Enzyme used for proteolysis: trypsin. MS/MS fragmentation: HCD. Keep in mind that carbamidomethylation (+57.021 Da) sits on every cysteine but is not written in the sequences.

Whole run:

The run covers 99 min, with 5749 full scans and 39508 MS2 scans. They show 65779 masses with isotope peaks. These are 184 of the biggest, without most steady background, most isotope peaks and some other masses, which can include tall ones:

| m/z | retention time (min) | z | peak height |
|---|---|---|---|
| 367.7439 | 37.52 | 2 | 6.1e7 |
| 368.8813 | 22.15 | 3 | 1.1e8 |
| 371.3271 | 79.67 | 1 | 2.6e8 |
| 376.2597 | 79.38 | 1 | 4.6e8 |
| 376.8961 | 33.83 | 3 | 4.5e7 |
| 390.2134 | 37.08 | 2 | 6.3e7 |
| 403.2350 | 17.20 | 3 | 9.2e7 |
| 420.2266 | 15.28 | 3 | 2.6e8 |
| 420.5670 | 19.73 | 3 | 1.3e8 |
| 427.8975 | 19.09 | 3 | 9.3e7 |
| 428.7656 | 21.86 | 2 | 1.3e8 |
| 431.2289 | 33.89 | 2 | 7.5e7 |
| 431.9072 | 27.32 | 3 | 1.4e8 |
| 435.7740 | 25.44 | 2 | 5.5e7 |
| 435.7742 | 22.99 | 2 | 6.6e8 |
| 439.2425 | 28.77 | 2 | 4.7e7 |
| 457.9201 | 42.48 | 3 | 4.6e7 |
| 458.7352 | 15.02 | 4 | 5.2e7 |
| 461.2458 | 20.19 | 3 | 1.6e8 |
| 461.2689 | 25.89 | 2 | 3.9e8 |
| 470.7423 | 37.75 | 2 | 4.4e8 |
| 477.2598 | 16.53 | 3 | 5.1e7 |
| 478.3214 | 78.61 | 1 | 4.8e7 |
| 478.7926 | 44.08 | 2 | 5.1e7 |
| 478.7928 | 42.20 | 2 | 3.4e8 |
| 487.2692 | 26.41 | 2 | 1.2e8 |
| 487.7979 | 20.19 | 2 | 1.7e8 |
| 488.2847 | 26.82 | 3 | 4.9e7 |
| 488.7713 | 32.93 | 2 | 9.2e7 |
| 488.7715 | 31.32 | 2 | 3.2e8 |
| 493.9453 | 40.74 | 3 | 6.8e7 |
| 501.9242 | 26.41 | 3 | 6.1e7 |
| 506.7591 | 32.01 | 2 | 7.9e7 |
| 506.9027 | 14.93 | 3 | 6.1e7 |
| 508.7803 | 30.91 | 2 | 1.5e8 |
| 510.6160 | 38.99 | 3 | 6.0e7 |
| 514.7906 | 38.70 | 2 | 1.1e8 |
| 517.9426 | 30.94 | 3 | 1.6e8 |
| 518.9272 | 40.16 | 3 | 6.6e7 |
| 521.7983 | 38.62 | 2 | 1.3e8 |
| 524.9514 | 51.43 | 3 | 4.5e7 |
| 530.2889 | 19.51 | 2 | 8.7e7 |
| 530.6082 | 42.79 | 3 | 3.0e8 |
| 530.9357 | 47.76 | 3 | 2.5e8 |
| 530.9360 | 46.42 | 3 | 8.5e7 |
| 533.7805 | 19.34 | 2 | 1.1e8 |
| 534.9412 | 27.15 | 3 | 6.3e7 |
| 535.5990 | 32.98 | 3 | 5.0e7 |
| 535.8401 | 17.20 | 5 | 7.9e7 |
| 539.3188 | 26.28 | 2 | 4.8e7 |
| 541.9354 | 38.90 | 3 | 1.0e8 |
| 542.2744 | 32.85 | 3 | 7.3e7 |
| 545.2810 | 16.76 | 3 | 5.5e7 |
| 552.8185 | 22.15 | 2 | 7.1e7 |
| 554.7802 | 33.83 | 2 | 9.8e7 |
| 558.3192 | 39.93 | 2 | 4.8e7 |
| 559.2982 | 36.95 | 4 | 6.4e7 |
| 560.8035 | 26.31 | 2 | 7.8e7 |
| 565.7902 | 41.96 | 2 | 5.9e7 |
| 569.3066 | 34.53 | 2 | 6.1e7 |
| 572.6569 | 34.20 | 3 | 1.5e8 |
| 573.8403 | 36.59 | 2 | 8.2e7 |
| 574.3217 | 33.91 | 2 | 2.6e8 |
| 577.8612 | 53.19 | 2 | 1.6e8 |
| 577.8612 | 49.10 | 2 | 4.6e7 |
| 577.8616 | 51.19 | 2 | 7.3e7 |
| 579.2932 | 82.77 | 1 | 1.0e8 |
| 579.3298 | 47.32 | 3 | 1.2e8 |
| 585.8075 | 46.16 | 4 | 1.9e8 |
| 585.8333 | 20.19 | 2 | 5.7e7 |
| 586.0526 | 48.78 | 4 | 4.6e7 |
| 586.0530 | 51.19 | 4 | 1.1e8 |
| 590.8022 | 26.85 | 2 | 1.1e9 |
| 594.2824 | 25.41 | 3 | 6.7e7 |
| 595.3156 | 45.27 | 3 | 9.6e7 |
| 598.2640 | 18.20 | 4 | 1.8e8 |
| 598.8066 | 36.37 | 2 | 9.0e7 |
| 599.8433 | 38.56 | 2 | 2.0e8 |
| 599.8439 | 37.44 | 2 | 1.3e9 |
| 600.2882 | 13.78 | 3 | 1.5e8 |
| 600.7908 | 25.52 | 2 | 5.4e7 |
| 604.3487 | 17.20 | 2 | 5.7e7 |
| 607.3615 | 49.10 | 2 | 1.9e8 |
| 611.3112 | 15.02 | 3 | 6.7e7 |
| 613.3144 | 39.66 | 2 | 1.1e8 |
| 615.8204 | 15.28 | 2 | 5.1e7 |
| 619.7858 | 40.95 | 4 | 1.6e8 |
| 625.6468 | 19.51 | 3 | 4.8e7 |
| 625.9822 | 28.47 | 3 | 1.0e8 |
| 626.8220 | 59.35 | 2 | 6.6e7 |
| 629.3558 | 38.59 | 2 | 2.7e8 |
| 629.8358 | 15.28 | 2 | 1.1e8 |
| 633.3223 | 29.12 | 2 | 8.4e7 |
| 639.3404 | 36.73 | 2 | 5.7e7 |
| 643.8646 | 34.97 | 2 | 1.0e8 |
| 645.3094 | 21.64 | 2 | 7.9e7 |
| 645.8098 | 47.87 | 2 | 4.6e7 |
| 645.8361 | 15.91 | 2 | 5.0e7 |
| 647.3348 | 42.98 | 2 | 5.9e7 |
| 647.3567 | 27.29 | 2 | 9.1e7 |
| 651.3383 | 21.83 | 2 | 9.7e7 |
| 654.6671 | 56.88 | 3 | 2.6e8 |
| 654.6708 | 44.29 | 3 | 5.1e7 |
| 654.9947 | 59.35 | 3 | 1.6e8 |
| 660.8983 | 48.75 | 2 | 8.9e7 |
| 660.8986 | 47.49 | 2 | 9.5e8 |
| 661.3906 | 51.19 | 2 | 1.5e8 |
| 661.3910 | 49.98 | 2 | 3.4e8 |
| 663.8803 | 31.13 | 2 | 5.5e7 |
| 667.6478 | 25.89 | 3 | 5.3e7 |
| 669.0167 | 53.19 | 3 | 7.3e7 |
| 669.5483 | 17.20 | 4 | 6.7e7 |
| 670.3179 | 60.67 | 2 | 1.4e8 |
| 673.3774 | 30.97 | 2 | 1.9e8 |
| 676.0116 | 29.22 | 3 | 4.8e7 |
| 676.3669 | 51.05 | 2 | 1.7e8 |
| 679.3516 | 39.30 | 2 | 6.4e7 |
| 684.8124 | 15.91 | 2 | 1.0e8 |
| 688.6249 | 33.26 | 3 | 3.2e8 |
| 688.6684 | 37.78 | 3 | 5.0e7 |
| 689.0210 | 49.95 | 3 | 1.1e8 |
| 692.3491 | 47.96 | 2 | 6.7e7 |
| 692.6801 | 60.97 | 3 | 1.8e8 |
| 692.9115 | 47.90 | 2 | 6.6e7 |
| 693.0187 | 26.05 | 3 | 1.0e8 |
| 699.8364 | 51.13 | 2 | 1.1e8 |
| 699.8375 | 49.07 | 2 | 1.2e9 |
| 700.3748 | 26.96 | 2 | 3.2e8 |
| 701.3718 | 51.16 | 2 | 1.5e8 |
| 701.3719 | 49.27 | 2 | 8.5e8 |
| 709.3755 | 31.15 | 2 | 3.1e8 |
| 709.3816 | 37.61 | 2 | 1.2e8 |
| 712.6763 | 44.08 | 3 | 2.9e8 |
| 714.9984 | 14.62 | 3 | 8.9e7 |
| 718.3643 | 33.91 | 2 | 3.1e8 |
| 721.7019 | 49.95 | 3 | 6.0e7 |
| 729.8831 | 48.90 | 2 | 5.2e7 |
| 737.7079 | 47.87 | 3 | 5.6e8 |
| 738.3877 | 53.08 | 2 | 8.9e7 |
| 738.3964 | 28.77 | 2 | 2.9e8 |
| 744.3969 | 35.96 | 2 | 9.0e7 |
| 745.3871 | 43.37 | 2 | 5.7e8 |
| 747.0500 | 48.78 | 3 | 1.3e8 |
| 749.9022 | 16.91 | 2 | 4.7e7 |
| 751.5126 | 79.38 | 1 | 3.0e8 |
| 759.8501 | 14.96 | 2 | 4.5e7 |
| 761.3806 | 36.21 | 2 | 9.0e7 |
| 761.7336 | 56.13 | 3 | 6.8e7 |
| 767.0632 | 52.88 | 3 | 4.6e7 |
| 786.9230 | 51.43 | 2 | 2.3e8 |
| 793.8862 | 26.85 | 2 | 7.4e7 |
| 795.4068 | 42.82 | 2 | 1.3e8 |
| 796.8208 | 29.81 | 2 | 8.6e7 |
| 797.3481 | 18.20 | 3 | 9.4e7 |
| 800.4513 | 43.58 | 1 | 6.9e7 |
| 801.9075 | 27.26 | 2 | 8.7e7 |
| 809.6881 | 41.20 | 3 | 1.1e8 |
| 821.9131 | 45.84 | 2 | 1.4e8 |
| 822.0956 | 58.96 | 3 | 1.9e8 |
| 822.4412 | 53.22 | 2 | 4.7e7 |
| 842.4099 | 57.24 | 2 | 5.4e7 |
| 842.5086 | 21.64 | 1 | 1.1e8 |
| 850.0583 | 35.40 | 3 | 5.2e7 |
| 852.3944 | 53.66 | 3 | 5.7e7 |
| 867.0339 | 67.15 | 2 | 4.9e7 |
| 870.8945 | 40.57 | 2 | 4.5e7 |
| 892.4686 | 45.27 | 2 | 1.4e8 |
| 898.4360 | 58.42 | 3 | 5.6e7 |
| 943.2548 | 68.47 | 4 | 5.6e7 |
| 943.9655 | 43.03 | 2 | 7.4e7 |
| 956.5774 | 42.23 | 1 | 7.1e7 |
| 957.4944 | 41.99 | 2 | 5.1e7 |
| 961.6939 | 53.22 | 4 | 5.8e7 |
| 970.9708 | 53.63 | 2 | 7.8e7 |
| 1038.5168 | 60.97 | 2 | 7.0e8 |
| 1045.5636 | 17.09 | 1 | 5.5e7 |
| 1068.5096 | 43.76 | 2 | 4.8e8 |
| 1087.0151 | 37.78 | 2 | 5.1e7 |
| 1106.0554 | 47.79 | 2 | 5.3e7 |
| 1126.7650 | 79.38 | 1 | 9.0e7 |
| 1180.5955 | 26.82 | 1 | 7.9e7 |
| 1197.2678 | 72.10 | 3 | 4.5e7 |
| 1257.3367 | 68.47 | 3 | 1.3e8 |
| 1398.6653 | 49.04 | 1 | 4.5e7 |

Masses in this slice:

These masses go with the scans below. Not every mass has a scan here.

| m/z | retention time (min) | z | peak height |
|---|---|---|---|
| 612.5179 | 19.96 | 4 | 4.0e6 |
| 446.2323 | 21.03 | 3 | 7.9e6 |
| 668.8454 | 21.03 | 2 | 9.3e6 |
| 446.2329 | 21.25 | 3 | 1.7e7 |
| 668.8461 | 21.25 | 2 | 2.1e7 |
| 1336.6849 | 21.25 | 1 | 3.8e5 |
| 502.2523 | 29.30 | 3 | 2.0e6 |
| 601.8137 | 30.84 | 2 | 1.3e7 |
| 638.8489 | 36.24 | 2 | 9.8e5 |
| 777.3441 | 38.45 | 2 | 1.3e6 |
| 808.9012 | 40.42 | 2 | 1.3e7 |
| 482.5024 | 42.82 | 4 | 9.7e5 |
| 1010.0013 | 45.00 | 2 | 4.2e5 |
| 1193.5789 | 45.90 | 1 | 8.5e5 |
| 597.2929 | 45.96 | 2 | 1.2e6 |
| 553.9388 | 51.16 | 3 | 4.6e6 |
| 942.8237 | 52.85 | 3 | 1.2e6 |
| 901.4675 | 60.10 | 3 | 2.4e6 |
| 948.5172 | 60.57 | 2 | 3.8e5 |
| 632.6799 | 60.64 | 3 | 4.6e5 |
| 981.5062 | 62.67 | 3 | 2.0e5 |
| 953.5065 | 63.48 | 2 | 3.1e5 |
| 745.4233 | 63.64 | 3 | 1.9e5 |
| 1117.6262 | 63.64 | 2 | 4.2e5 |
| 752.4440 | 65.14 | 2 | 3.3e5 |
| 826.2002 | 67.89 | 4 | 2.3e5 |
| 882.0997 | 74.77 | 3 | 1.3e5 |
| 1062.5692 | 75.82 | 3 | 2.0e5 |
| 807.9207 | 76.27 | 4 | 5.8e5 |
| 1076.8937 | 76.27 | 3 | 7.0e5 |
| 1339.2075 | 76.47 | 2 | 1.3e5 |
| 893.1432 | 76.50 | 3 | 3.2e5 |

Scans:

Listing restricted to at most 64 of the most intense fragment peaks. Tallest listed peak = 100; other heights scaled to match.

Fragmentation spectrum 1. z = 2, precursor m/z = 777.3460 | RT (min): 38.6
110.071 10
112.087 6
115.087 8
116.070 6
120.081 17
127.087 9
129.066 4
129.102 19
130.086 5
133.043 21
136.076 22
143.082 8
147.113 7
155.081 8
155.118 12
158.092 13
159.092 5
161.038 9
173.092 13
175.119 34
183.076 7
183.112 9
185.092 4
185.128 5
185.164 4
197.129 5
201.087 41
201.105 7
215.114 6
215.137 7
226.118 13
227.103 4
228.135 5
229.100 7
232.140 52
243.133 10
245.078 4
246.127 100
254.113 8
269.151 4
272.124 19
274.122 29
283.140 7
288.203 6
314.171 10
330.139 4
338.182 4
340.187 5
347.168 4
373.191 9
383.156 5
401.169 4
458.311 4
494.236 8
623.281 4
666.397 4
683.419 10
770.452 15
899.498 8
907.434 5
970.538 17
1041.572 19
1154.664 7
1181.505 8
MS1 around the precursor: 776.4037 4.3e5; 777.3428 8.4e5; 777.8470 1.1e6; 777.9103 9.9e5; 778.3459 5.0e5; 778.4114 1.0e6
Peak annotations: 175.119 y1 +R, 232.140 y2 +G, 347.168 y3 +D, 494.236 y4 +F, 623.281 y5 +E, 907.434 y8 +GNL, 1181.505 y10 +CN, 274.122 b2 +CL, 373.191 b3 +V, 158.092 y1-NH3, 215.114 y2-NH3, 330.139 y3-NH3, 133.043 a1, 246.127 a2, 215.137 internal LE-CO, 228.135 internal NL, 243.133 internal LE, 112.087 Imm-R-NH3, 120.081 Imm-F
ID: CLVCNGNLEFDGR [99%]
Probable second peptide in the scan: EAAELAAESPQGILR [z=2] - 201.087 b2, 272.124 b3, 288.203 y2, 401.169 b4, 458.311 y4, 683.419 y6, 770.452 y7, 899.498 y8, 970.538 y9, 1041.572 y10

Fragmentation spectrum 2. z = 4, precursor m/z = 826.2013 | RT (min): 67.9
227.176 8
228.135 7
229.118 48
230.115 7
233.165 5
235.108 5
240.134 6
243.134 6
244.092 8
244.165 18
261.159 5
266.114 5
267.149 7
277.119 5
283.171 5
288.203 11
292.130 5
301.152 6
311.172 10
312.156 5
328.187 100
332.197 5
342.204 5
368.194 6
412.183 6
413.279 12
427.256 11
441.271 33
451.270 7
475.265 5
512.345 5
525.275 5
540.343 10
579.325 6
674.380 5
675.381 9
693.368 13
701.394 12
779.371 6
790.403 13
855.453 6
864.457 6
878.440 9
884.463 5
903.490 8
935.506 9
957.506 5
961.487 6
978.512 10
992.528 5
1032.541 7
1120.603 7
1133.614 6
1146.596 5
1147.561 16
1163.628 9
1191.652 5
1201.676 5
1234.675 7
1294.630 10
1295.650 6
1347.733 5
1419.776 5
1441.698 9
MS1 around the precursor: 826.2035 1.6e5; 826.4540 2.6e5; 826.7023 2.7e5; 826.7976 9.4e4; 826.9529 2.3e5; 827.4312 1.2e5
Peak annotations: -
ID: no peptide assigned

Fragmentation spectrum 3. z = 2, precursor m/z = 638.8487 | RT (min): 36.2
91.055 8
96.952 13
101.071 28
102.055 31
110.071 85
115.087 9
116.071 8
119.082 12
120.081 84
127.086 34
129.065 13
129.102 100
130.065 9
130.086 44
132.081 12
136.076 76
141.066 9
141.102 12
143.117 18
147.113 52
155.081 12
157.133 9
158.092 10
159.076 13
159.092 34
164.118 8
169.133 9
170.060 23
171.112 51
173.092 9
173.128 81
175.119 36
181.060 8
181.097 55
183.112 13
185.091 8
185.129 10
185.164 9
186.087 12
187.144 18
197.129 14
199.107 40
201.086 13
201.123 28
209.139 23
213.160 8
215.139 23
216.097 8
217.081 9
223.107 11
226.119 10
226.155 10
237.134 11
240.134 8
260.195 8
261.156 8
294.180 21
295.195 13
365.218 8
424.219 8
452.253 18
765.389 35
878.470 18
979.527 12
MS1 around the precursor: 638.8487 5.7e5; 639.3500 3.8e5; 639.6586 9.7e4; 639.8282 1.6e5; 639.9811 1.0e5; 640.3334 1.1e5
Peak annotations: 147.113 y1 +K, 294.180 y2 +F, 365.218 y3 +A, 452.253 y4 +S, 765.389 y8, 878.470 y9 +L, 979.527 y10 +T, 201.123 b2 +SL, 129.102 y1-H2O, 130.086 y1-NH3, 183.112 b2-H2O, 173.128 a2, 186.087 internal GAG, 101.071 Imm-Q, 120.081 Imm-F
ID: SLPTLGAGQSAFK [99%]

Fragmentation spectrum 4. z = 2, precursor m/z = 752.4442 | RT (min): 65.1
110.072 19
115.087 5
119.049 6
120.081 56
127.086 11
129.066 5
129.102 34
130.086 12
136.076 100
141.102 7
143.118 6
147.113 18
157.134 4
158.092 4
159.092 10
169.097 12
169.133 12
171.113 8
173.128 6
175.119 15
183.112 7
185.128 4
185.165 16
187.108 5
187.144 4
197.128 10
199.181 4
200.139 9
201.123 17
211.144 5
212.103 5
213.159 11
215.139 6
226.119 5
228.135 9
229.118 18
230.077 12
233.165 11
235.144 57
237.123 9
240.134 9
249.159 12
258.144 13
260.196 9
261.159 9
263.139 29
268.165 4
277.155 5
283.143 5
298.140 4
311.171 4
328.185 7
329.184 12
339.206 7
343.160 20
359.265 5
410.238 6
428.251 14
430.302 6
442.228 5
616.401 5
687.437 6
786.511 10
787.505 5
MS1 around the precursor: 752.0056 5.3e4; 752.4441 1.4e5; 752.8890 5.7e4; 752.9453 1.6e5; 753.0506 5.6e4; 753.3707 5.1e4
Peak annotations: 147.113 y1 +K, 260.196 y2 +L, 359.265 y3 +V, 430.302 y4 +A, 616.401 y6 +SV, 687.437 y7 +A, 786.511 y8 +V, 263.139 b2 +VY, 129.102 y1-H2O, 130.086 y1-NH3, 235.144 a2, 240.134 internal VAS-H2O, 258.144 internal VAS, 329.184 internal ASVA, 343.160 internal LDN, 442.228 internal DNIV, 136.076 Imm-Y
ID: VYLDNIVASVAVLK [99%]

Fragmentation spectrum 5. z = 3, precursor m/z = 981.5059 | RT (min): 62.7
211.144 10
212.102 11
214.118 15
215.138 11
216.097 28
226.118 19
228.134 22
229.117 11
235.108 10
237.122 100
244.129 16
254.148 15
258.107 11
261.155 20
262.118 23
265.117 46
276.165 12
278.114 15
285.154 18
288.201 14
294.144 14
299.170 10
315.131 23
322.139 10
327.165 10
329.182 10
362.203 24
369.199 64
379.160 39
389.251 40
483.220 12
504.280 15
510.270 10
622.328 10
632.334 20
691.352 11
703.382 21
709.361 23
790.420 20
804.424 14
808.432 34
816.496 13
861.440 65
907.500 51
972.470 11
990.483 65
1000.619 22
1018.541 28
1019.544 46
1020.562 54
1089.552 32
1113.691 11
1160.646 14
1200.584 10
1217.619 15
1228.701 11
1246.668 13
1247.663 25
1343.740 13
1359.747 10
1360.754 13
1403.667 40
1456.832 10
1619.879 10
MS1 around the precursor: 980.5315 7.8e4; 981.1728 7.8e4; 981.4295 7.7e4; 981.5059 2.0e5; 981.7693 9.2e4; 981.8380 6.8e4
Peak annotations: 276.165 y2 +TR, 389.251 y3 +L, 504.280 y4 +D, 632.334 y5 +Q, 703.382 y6 +A, 804.424 y7 +T, 861.440 y8 +G, 990.483 y9 +E, 1089.552 y10 +V, 1217.619 y11 +Q, 1403.667 y13 +GE, 285.154 b3 +VGQ, 622.328 b6 +ISH, 709.361 b7 +S, 808.432 b8 +V, 907.500 b9 +V, 244.129 y4-NH3^2, 972.470 y9-H2O, 1200.584 y11-NH3, 691.352 b7-H2O, 790.420 b8-H2O, 1160.646 b12-H2O, 299.170 internal GQI, 315.131 internal GEQ, 329.182 internal QIS
ID: VGQISHSVVLGTFNVGEQVEGTAQDLTR as its M+1 isotope [95%]

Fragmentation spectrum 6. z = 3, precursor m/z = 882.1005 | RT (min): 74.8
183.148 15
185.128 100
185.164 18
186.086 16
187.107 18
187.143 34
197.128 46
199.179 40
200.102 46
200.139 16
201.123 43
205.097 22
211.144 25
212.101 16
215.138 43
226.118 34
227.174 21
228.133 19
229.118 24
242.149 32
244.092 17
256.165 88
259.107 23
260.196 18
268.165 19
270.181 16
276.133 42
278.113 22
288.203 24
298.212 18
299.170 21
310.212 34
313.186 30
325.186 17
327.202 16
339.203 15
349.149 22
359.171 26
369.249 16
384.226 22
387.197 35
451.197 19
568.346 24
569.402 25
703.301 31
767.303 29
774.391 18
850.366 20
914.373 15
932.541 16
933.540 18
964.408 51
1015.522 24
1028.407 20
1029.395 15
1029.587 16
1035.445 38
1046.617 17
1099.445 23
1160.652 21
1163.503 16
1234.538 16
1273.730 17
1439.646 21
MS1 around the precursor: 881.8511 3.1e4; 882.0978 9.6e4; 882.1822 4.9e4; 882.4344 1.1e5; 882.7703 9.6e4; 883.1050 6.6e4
Peak annotations: 451.197 y3 +M(+15.99)ER, 767.303 y6 +SND, 914.373 y7 +F, 1028.407 y8 +N, 1099.445 y9 +A, 185.128 b2 +LA, 256.165 b3 +A, 369.249 b4 +I, 568.346 b6 +QA, 1029.587 b10, 387.197 y3-CH4SO, 703.301 y6-CH4SO, 850.366 y7-CH4SO, 964.408 y8-CH4SO, 1035.445 y9-CH4SO, 1163.503 y10-CH4SO, 1234.538 y11-CH4SO, 242.149 internal ALG, 276.133 internal GFA, 299.170 internal NAL, 313.186 internal AIQ, 349.149 internal YNA, 384.226 internal AAIQ
ID: LAAIQALYNALGFAQANFSNDM(+15.99)ER [90%]

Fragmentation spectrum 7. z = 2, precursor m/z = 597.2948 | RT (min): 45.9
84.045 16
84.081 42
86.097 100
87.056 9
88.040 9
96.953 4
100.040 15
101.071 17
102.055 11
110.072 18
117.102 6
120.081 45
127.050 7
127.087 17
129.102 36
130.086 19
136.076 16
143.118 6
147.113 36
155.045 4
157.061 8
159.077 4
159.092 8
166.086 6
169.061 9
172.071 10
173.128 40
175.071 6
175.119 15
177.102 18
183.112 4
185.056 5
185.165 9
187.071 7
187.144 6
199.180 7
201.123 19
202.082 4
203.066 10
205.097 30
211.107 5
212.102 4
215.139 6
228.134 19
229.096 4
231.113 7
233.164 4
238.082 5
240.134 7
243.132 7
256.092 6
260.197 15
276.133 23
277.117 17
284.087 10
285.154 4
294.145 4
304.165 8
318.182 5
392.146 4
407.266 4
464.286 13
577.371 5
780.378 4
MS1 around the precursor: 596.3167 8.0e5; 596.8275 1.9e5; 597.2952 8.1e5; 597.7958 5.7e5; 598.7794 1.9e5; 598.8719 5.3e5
Peak annotations: 147.113 y1 +K, 260.197 y2 +L, 407.266 y3 +F, 464.286 y4 +G, 577.371 y5 +L, 100.040 b1 +(+42.01)-G, 187.071 b2 +S, 129.102 y1-H2O, 130.086 y1-NH3, 169.061 b2-H2O, 284.087 b3-H2O, 159.077 a2, 285.154 internal NLG, 318.182 internal LGF, 84.081 Imm-K-NH3, 86.097 Imm-L/I, 87.056 Imm-N, 88.040 Imm-D, 120.081 Imm-F
ID: (+42.01)-GSDSNNLGFLK [99%]

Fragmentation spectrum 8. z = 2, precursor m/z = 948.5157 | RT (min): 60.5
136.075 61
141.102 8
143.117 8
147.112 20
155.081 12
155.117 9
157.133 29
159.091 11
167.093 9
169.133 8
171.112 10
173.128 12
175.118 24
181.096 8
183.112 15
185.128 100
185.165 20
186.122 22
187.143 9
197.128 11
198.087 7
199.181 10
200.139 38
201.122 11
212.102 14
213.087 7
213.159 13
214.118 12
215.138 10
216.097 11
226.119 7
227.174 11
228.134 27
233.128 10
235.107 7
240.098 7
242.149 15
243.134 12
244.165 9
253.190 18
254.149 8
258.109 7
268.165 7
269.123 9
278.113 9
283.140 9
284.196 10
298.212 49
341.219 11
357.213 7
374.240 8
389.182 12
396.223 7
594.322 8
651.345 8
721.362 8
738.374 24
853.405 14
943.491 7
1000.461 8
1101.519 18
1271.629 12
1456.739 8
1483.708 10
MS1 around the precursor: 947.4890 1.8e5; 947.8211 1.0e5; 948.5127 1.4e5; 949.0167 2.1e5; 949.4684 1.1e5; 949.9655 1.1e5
Peak annotations: 147.112 y1 +K, 374.240 y3 +NI, 594.322 y5 +GY, 651.345 y6 +G, 738.374 y7 +S, 853.405 y8 +D, 1000.461 y9 +F, 1101.519 y10 +T, 1271.629 y12 +GL, 185.128 b2 +LA, 298.212 b3 +L, 357.213 y3-NH3, 157.133 a2, 278.113 internal GGY, 284.196 internal ALV, 341.219 internal ALVG, 136.075 Imm-Y
ID: LALVGK(+43.01)GLTFDSGGYNIK [85%]

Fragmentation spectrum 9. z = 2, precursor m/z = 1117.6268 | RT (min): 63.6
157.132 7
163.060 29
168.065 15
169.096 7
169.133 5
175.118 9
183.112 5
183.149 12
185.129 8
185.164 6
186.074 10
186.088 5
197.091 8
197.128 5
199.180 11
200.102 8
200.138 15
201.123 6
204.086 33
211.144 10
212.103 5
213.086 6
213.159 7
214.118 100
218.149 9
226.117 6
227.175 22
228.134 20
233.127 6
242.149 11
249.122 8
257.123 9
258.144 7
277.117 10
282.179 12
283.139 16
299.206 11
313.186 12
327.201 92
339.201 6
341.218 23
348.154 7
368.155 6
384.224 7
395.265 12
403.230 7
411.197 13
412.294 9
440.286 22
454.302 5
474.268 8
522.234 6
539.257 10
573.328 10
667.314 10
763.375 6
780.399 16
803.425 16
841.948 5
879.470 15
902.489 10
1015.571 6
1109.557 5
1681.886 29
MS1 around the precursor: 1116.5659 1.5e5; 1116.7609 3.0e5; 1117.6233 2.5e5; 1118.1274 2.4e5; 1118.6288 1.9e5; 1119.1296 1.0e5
Peak annotations: 218.149 y2 +AK, 403.230 y4 +NA, 474.268 y5 +A, 573.328 y6 +V, 803.425 y8 +TE, 902.489 y9 +V, 1015.571 y10 +L, 1681.886 y16, 214.118 b2 +VN, 327.201 b3 +I, 440.286 b4 +L, 200.138 y2-H2O, 201.123 y2-NH3, 197.091 b2-NH3, 299.206 a3, 412.294 a4, 257.123 internal ANA, 283.139 internal PGQ, 341.218 internal NIL, 411.197 internal PGQQ, 454.302 internal NILL, 539.257 internal PGQQQ, 667.314 internal PGQQQQ
ID: VNILLPGQQQQLVTEVANAAK [99%]

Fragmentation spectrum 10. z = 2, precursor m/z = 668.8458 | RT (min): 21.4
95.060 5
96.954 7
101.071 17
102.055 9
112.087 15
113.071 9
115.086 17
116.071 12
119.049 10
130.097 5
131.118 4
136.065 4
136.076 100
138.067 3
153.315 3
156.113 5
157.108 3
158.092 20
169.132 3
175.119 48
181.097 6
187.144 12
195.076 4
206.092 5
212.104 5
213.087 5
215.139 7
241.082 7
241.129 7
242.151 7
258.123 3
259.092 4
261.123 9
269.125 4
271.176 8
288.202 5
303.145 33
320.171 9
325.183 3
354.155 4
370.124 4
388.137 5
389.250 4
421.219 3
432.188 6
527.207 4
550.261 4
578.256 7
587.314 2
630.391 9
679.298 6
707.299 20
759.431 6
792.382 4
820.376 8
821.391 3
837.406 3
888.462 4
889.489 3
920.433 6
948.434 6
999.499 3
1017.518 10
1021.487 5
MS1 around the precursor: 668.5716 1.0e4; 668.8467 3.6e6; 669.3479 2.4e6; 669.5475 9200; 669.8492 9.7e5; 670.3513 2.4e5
Peak annotations: 175.119 y1 +R, 288.202 y2 +L, 389.250 y3 +T, 630.391 y5 +LQ, 759.431 y6 +E, 1017.518 y8 +EE, 587.314 y9^2 +R, 320.171 b2 +YR, 578.256 b4 +EE, 707.299 b5 +E, 354.155 b5^2, 820.376 b6 +L, 948.434 b7 +Q, 157.108 y1-H2O, 158.092 y1-NH3, 271.176 y2-NH3, 999.499 y8-H2O, 303.145 b2-NH3, 432.188 b3-NH3, 421.219 a3, 550.261 a4, 679.298 a5, 792.382 a6, 187.144 internal TL-CO, 215.139 internal TL, 241.082 internal EE-H2O, 242.151 internal LQ, 259.092 internal EE, 370.124 internal EEE-H2O, 388.137 internal EEE, 101.071 Imm-Q, 102.055 Imm-E, 112.087 Imm-R-NH3, 136.076 Imm-Y
ID: YREEELQTLR [99%]

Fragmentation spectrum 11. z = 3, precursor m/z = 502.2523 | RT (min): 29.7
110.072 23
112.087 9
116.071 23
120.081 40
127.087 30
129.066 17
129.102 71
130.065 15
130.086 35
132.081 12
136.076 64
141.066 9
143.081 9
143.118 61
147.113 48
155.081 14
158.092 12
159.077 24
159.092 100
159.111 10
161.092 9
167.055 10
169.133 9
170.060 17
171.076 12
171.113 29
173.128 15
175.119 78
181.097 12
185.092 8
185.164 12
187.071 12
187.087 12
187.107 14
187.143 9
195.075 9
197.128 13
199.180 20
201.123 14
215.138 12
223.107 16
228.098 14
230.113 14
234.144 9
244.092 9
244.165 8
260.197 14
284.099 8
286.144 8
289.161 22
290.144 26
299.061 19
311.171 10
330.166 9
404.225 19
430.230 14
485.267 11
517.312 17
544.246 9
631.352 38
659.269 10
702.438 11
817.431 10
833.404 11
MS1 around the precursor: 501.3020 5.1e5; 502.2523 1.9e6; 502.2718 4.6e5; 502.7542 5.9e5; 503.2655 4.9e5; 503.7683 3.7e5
Peak annotations: -
ID: no peptide assigned

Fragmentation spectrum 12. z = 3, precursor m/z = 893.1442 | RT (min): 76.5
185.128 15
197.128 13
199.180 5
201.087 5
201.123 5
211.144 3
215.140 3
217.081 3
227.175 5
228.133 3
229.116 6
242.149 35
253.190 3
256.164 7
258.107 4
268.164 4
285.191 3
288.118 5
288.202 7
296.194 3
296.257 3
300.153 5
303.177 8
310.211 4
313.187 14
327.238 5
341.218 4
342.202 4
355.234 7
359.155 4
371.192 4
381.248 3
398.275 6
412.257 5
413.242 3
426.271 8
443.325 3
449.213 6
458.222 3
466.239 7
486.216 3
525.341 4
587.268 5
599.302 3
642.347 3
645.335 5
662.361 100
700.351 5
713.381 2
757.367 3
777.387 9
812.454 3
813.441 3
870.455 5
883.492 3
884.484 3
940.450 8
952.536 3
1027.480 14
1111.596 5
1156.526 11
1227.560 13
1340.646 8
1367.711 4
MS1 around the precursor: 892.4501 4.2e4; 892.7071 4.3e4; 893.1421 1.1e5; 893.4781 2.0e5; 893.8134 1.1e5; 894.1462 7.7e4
Peak annotations: 303.177 y3 +GAR, 466.239 y4 +Y, 662.361 y6 +PV, 777.387 y7 +D, 940.450 y8 +Y, 1027.480 y9 +S, 1156.526 y10 +E, 1227.560 y11 +A, 1340.646 y12 +L, 242.149 b3 +GIA, 355.234 b4 +L, 426.271 b5 +A, 525.341 b6 +V, 812.454 b9 +TDA, 883.492 b10 +A, 1111.596 b12 +LD, 449.213 y4-NH3, 645.335 y6-NH3, 327.238 a4, 398.275 a5, 185.128 internal IA, 197.128 internal PV, 199.180 internal LI-CO, 201.087 internal AE, 201.123 internal VT, 217.081 internal TD, 227.175 internal LI, 229.116 internal LD, 256.164 internal ALA, 258.107 internal DAA, 288.118 internal TDA, 300.153 internal ALD, 342.202 internal LDL, 359.155 internal TDAA, 371.192 internal DAAL
ID: GIALAVTDAALDLILAESYDPVYGAR [99%]

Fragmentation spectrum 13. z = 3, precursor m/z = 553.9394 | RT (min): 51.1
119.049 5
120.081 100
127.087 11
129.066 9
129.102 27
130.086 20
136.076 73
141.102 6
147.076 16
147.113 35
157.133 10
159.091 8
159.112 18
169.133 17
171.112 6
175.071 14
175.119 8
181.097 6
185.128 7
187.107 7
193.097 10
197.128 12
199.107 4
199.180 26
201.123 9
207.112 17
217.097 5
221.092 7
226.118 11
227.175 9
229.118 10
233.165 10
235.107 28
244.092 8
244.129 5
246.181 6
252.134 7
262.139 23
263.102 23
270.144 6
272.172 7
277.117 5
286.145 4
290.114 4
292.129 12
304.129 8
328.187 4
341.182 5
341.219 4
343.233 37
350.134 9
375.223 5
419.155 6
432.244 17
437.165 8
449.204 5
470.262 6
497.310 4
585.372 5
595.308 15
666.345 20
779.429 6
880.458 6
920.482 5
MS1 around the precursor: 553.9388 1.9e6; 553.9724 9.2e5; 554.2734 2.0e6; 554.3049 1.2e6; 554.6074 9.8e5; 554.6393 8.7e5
Peak annotations: -
ID: unassigned

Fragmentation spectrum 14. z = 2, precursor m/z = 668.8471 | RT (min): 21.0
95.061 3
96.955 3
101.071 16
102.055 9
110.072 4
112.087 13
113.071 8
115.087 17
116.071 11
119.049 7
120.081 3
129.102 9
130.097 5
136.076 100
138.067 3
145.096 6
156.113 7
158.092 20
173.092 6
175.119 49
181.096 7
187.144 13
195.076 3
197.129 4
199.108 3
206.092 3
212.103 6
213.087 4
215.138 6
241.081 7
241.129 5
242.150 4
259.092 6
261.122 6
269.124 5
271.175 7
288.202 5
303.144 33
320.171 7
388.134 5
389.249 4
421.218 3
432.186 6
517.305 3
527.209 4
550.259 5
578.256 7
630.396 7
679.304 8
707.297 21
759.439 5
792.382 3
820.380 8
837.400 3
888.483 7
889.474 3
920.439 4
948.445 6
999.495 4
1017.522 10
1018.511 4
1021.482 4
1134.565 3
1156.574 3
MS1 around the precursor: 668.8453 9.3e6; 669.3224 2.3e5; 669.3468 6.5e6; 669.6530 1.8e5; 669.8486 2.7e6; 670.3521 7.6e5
The same precursor as scan 10 and at about the same time. The peaks in common include that scan's b6, b7, y1, y2, y3, y5, y6 and y8.
Peak annotations: 175.119 y1 +R, 288.202 y2 +L, 389.249 y3 +T, 517.305 y4 +Q, 630.396 y5 +L, 759.439 y6 +E, 888.483 y7 +E, 1017.522 y8 +E, 320.171 b2 +YR, 578.256 b4 +EE, 707.297 b5 +E, 820.380 b6 +L, 948.445 b7 +Q, 158.092 y1-NH3, 271.175 y2-NH3, 999.495 y8-H2O, 1156.574 y9-NH3, 303.144 b2-NH3, 432.186 b3-NH3, 421.218 a3, 550.259 a4, 679.304 a5, 187.144 internal TL-CO, 197.129 internal TL-H2O, 215.138 internal TL, 241.081 internal EE-H2O, 242.150 internal LQ, 259.092 internal EE, 388.134 internal EEE, 101.071 Imm-Q, 102.055 Imm-E, 112.087 Imm-R-NH3, 136.076 Imm-Y
ID: YREEELQTLR [99%]

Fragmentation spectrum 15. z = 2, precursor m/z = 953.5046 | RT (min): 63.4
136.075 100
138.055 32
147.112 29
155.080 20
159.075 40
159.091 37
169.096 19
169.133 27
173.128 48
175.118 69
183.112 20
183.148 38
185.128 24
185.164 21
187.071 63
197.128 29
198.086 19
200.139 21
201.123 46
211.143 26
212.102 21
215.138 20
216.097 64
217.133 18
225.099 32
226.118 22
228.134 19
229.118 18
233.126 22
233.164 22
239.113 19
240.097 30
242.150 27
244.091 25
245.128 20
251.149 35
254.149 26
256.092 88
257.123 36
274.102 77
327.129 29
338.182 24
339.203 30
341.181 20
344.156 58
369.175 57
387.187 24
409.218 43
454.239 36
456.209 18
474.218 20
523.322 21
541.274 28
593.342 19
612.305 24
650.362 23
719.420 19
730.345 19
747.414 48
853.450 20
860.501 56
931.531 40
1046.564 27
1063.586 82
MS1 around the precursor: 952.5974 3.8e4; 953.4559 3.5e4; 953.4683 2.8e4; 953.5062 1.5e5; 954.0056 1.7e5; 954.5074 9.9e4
Peak annotations: 454.239 y4, 541.274 y5 +S, 612.305 y6 +A, 853.450 y9 +GAL, 1063.586 y11 +PI, 187.071 b2 +DA, 274.102 b3 +S, 387.187 b4 +L, 474.218 b5 +S, 1046.564 y11-NH3, 256.092 b3-H2O, 369.175 b4-H2O, 456.209 b5-H2O, 159.075 a2, 242.150 internal IGA, 338.182 internal SHL, 339.203 internal QIP, 344.156 internal SQQ, 409.218 internal LASH, 523.322 internal PIGALA
ID: DASLSQQIPIGALASHLAN [99%]

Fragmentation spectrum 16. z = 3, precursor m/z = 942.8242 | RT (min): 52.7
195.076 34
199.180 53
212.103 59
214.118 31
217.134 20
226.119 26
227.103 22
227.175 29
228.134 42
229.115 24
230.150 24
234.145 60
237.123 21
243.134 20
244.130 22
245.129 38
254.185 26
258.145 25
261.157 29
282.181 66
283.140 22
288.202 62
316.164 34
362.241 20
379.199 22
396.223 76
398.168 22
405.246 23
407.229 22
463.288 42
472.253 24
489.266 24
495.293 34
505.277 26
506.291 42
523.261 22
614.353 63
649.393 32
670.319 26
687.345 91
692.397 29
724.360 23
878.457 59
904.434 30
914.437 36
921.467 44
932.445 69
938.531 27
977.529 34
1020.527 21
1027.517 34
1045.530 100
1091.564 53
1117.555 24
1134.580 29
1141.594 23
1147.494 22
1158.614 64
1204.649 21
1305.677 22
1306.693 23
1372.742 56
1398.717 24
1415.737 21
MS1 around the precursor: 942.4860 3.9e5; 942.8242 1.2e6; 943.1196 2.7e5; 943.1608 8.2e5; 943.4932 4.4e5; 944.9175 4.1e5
Peak annotations: 234.145 y2 +SK, 362.241 y3 +K, 463.288 y4 +T, 649.393 y6 +SV, 878.457 y8 +ND, 977.529 y9 +V, 489.266 y9^2, 1091.564 y10 +N, 1204.649 y11 +I, 1372.742 y13 +PA
ID: LYQM(+15.99)QQNGTLLFPAINVNDSVTKSK as its M+1 isotope [85%]

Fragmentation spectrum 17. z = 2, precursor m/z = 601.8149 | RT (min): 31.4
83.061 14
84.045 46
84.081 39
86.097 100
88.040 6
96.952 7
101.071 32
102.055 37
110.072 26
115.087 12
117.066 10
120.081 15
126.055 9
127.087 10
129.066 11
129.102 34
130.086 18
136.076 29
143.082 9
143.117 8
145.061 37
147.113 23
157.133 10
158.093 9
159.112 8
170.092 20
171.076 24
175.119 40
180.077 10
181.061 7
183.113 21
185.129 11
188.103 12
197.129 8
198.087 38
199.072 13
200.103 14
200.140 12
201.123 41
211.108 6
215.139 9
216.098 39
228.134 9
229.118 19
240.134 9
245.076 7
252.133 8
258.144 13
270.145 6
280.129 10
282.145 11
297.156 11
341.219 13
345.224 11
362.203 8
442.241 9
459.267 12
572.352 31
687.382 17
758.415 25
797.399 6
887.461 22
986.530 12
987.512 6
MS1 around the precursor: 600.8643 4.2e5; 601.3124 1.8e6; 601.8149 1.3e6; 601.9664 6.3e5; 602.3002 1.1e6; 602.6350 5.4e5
Peak annotations: 147.113 y1 +K, 362.203 y3 +SQ, 229.118 b2 +EV, 129.102 y1-H2O, 130.086 y1-NH3, 258.144 y2-NH3, 211.108 b2-H2O, 282.145 b3-H2O, 102.055 a1, 201.123 a2, 84.045 Imm-E-H2O, 84.081 Imm-K-NH3, 86.097 Imm-L/I, 88.040 Imm-D, 101.071 Imm-Q
ID: EVAALDELSQK [60%]

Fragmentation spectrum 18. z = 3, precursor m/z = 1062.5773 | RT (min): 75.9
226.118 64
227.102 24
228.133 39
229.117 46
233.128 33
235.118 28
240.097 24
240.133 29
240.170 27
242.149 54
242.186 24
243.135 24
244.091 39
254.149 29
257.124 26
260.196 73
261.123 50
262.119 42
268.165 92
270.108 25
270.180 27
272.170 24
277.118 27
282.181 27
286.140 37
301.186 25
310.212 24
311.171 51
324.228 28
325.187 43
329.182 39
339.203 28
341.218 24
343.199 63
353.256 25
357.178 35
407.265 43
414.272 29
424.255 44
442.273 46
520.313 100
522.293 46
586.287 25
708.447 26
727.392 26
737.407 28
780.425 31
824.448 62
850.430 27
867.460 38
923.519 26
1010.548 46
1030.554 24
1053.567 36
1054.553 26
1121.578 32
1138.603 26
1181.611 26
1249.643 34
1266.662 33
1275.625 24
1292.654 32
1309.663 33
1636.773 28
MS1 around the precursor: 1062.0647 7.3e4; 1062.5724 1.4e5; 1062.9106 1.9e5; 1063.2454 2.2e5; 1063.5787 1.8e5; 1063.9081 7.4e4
Peak annotations: -
ID: unidentified

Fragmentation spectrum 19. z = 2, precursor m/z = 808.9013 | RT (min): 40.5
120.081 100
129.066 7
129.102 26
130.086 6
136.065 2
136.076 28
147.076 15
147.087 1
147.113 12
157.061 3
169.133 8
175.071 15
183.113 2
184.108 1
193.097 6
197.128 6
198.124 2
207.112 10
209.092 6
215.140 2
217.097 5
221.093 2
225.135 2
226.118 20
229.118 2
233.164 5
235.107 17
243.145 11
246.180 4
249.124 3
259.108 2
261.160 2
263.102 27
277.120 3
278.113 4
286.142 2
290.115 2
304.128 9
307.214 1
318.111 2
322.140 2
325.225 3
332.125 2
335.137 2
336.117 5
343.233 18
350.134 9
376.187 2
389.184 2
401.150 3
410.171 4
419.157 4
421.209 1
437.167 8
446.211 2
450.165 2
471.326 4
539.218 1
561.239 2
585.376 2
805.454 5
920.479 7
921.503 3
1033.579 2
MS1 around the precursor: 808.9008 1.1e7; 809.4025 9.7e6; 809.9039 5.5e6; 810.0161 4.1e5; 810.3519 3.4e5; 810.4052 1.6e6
Peak annotations: 147.113 y1 +K, 246.180 y2 +V, 343.233 y3 +P, 471.326 y4 +K, 585.376 y5 +N, 805.454 y7 +GY, 920.479 y8 +D, 1033.579 y9 +I, 175.071 b2 +SS, 322.140 b3 +F, 437.167 b4 +D, 129.102 y1-H2O, 130.086 y1-NH3, 325.225 y3-H2O, 157.061 b2-H2O, 304.128 b3-H2O, 419.157 b4-H2O, 147.076 a2, 169.133 internal PV-CO, 193.097 internal GY-CO, 197.128 internal PV, 207.112 internal SF-CO, 217.097 internal SF-H2O, 221.093 internal GY, 229.118 internal ID, 233.164 internal FI-CO, 235.107 internal SF, 243.145 internal NK, 261.160 internal FI, 263.102 internal FD, 278.113 internal YN, 332.125 internal SFD-H2O, 335.137 internal GYN, 336.117 internal DGY, 350.134 internal SFD, 376.187 internal DFI, 410.171 internal FDF, 120.081 Imm-F, 136.076 Imm-Y
ID: SSFDFIDGYNKPVK [99%]

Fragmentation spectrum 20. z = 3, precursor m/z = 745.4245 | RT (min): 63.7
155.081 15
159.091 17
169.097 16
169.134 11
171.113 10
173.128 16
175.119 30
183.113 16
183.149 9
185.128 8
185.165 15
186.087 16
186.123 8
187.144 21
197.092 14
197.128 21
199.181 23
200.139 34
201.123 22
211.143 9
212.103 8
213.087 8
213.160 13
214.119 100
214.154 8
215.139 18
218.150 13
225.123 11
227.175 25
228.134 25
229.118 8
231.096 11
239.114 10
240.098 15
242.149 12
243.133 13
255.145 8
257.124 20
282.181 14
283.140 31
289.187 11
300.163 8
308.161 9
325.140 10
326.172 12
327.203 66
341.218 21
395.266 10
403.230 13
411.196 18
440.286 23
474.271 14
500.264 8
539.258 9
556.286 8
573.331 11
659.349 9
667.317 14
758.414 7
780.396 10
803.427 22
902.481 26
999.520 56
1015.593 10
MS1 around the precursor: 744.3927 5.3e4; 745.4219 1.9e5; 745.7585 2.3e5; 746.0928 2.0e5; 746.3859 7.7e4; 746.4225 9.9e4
The same neutral mass as scan 9, at another charge and at about the same time. Recurring here: scan 9's b2, b3, b4, y2, y4, y5, y6 and y8.
Peak annotations: 218.150 y2 +AK, 289.187 y3 +A, 403.230 y4 +N, 474.271 y5 +A, 573.331 y6 +V, 803.427 y8 +TE, 214.119 b2 +VN, 327.203 b3 +I, 440.286 b4 +L, 200.139 y2-H2O, 201.123 y2-NH3, 197.092 b2-NH3, 186.123 a2, 257.124 internal ANA, 283.140 internal PGQ, 341.218 internal NIL, 411.196 internal PGQQ, 539.258 internal PGQQQ, 667.317 internal PGQQQQ
ID: VNILLPGQQQQLVTEVANAAK [99%]

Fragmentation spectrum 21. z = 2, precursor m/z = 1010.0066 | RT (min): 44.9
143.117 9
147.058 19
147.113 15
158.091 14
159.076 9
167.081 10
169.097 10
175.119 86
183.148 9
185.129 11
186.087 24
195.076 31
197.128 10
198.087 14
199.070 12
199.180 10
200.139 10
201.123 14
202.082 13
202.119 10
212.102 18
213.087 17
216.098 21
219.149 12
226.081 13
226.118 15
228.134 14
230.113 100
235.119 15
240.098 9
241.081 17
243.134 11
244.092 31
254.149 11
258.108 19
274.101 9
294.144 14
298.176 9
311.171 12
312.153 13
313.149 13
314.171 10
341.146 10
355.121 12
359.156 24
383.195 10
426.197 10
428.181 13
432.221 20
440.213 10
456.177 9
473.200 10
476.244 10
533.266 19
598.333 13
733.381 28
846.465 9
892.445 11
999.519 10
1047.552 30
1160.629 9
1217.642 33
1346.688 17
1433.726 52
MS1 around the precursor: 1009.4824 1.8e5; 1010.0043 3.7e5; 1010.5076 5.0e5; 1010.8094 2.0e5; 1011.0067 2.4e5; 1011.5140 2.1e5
Peak annotations: 175.119 y1 +R, 432.221 y4 +GAE, 533.266 y5 +T, 733.381 y7 +SL, 846.465 y8 +I, 1047.552 y10 +SN, 1160.629 y11 +I, 1217.642 y12 +G, 1346.688 y13 +E, 1433.726 y14 +S, 230.113 b2 +TQ, 359.156 b3 +E, 473.200 b4 +N, 158.091 y1-NH3, 212.102 b2-H2O, 213.087 b2-NH3, 341.146 b3-H2O, 456.177 b4-NH3, 202.119 a2, 159.076 internal TG, 200.139 internal NI-CO, 201.123 internal IS, 202.082 internal SN, 216.098 internal EN-CO, 226.081 internal EN-H2O, 228.134 internal NI, 240.098 internal QE-H2O, 244.092 internal EN, 258.108 internal QE, 274.101 internal SEG
ID: TQENISEGISNISLTGAER [99%]

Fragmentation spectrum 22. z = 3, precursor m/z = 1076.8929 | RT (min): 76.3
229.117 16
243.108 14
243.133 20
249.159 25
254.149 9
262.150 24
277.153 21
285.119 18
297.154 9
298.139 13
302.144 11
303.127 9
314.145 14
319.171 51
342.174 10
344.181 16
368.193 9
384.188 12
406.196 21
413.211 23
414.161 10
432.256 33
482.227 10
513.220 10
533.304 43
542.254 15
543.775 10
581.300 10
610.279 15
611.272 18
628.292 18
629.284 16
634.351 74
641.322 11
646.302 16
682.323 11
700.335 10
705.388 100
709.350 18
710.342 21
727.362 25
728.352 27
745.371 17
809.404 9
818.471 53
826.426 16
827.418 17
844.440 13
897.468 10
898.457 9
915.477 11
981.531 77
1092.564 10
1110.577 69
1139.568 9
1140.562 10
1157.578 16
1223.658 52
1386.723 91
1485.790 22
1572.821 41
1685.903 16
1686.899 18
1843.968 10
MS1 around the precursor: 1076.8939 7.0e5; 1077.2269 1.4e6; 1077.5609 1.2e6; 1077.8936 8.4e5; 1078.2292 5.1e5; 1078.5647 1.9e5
Peak annotations: 262.150 y2 +SR, 319.171 y3 +G, 432.256 y4 +L, 533.304 y5 +T, 634.351 y6 +T, 705.388 y7 +A, 818.471 y8 +L, 981.531 y9 +Y, 1110.577 y10 +E, 1223.658 y11 +L, 1386.723 y12 +Y, 1485.790 y13 +V, 1572.821 y14 +S, 1685.903 y15 +L, 1843.968 y17 +SA, 344.181 b3 +TLE, 646.302 b6 +SNT, 745.371 b7 +V, 844.440 b8 +V, 915.477 b9 +A, 1157.578 b13, 302.144 y3-NH3, 1092.564 y10-H2O, 628.292 b6-H2O, 727.362 b7-H2O, 826.426 b8-H2O, 827.418 b8-NH3, 897.468 b9-H2O, 898.457 b9-NH3, 1139.568 b13-H2O, 229.117 internal VE, 243.108 internal AGGG, 243.133 internal LE, 249.159 internal YL-CO, 277.153 internal YL, 285.119 internal SNT-H2O, 303.127 internal SNT, 406.196 internal YLE, 1140.562 b13-H2O isotope, 1686.899 y15 isotope
ID: TLESNTVVAGGGAVESALSVYLEYLATTLGSR [99%]

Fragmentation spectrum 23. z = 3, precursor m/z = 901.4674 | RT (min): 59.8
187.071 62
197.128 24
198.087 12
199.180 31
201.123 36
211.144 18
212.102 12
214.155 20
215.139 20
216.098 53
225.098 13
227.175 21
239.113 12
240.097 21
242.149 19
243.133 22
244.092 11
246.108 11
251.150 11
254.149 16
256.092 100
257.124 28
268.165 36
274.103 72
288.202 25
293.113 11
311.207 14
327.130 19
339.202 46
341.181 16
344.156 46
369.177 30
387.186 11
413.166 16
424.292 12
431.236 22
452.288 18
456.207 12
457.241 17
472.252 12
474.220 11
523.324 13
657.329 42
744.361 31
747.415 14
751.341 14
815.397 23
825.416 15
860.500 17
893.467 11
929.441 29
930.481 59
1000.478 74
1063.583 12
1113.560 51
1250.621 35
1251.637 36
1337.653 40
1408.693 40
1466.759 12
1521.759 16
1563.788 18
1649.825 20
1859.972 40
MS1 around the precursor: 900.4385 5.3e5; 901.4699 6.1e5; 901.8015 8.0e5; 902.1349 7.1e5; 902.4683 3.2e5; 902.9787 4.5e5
Against scan 15, this peptide measures about 796.39 Da heavier. The peaks in common include scan 15's b2, b3, b4 and b5. Moved by the same mass: scan 15's y4 to 1250.621 (y11 here), y5 to 1337.653 (y12 here), y6 to 1408.693 (y13 here), y9 to 1649.825 (y16 here), y11 to 1859.972 (y18 here).
Peak annotations: 431.236 y3 +QQR, 657.329 y5 +PE, 744.361 y6 +S, 815.397 y7 +A, 929.441 y8 +N, 1000.478 y9 +A, 1113.560 y10 +L, 1250.621 y11 +H, 1337.653 y12 +S, 1408.693 y13 +A, 1521.759 y14 +L, 1649.825 y16 +GA, 825.416 y16^2, 1859.972 y18 +PI, 930.481 y18^2, 187.071 b2 +DA, 274.103 b3 +S, 387.186 b4 +L, 474.220 b5 +S, 256.092 b3-H2O, 369.177 b4-H2O, 456.207 b5-H2O, 246.108 a3, 198.087 internal SQ-H2O, 201.123 internal SL, 211.144 internal IP, 214.155 internal QI-CO, 216.098 internal SQ, 225.098 internal SH, 242.149 internal QI, 251.150 internal HL, 257.124 internal QQ, 268.165 internal PIG, 339.202 internal QIP, 344.156 internal SQQ, 452.288 internal QIPI, 457.241 internal LSQQ, 523.324 internal PIGALA
ID: DASLSQQIPIGALASHLANASPEQQR [99%]

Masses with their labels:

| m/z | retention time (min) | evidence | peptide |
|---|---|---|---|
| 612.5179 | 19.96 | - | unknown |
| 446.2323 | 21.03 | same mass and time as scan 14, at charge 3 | YREEELQTLR |
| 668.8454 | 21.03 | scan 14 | YREEELQTLR |
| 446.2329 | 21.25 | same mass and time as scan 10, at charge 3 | YREEELQTLR |
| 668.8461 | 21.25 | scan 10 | YREEELQTLR |
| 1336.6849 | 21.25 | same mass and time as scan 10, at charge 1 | YREEELQTLR |
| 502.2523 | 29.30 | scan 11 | unknown |
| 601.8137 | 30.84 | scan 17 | EVAALDELSQK (uncertain) |
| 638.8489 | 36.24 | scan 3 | SLPTLGAGQSAFK |
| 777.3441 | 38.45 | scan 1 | CLVCNGNLEFDGR |
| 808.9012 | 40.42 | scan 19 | SSFDFIDGYNKPVK |
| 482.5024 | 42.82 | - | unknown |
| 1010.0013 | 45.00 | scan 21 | TQENISEGISNISLTGAER |
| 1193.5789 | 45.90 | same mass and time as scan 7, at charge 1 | (+42.01)-GSDSNNLGFLK |
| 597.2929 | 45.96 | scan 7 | (+42.01)-GSDSNNLGFLK |
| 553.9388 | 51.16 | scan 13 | unknown |
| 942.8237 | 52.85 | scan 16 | LYQM(+15.99)QQNGTLLFPAINVNDSVTKSK as its M+1 isotope |
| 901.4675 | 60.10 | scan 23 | DASLSQQIPIGALASHLANASPEQQR |
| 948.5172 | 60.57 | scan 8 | LALVGK(+43.01)GLTFDSGGYNIK |
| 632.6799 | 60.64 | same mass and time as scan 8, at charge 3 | LALVGK(+43.01)GLTFDSGGYNIK |
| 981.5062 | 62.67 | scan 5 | VGQISHSVVLGTFNVGEQVEGTAQDLTR as its M+1 isotope |
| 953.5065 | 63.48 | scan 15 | DASLSQQIPIGALASHLAN |
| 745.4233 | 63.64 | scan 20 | VNILLPGQQQQLVTEVANAAK |
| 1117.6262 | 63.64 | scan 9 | VNILLPGQQQQLVTEVANAAK |
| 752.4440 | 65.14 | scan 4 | VYLDNIVASVAVLK |
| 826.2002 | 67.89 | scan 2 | unknown |
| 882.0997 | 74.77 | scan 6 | LAAIQALYNALGFAQANFSNDM(+15.99)ER |
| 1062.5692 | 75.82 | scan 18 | unknown |
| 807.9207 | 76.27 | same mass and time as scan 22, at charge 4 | TLESNTVVAGGGAVESALSVYLEYLATTLGSR |
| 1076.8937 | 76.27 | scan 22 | TLESNTVVAGGGAVESALSVYLEYLATTLGSR |
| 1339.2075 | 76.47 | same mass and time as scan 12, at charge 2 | GIALAVTDAALDLILAESYDPVYGAR |
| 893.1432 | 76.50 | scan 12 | GIALAVTDAALDLILAESYDPVYGAR |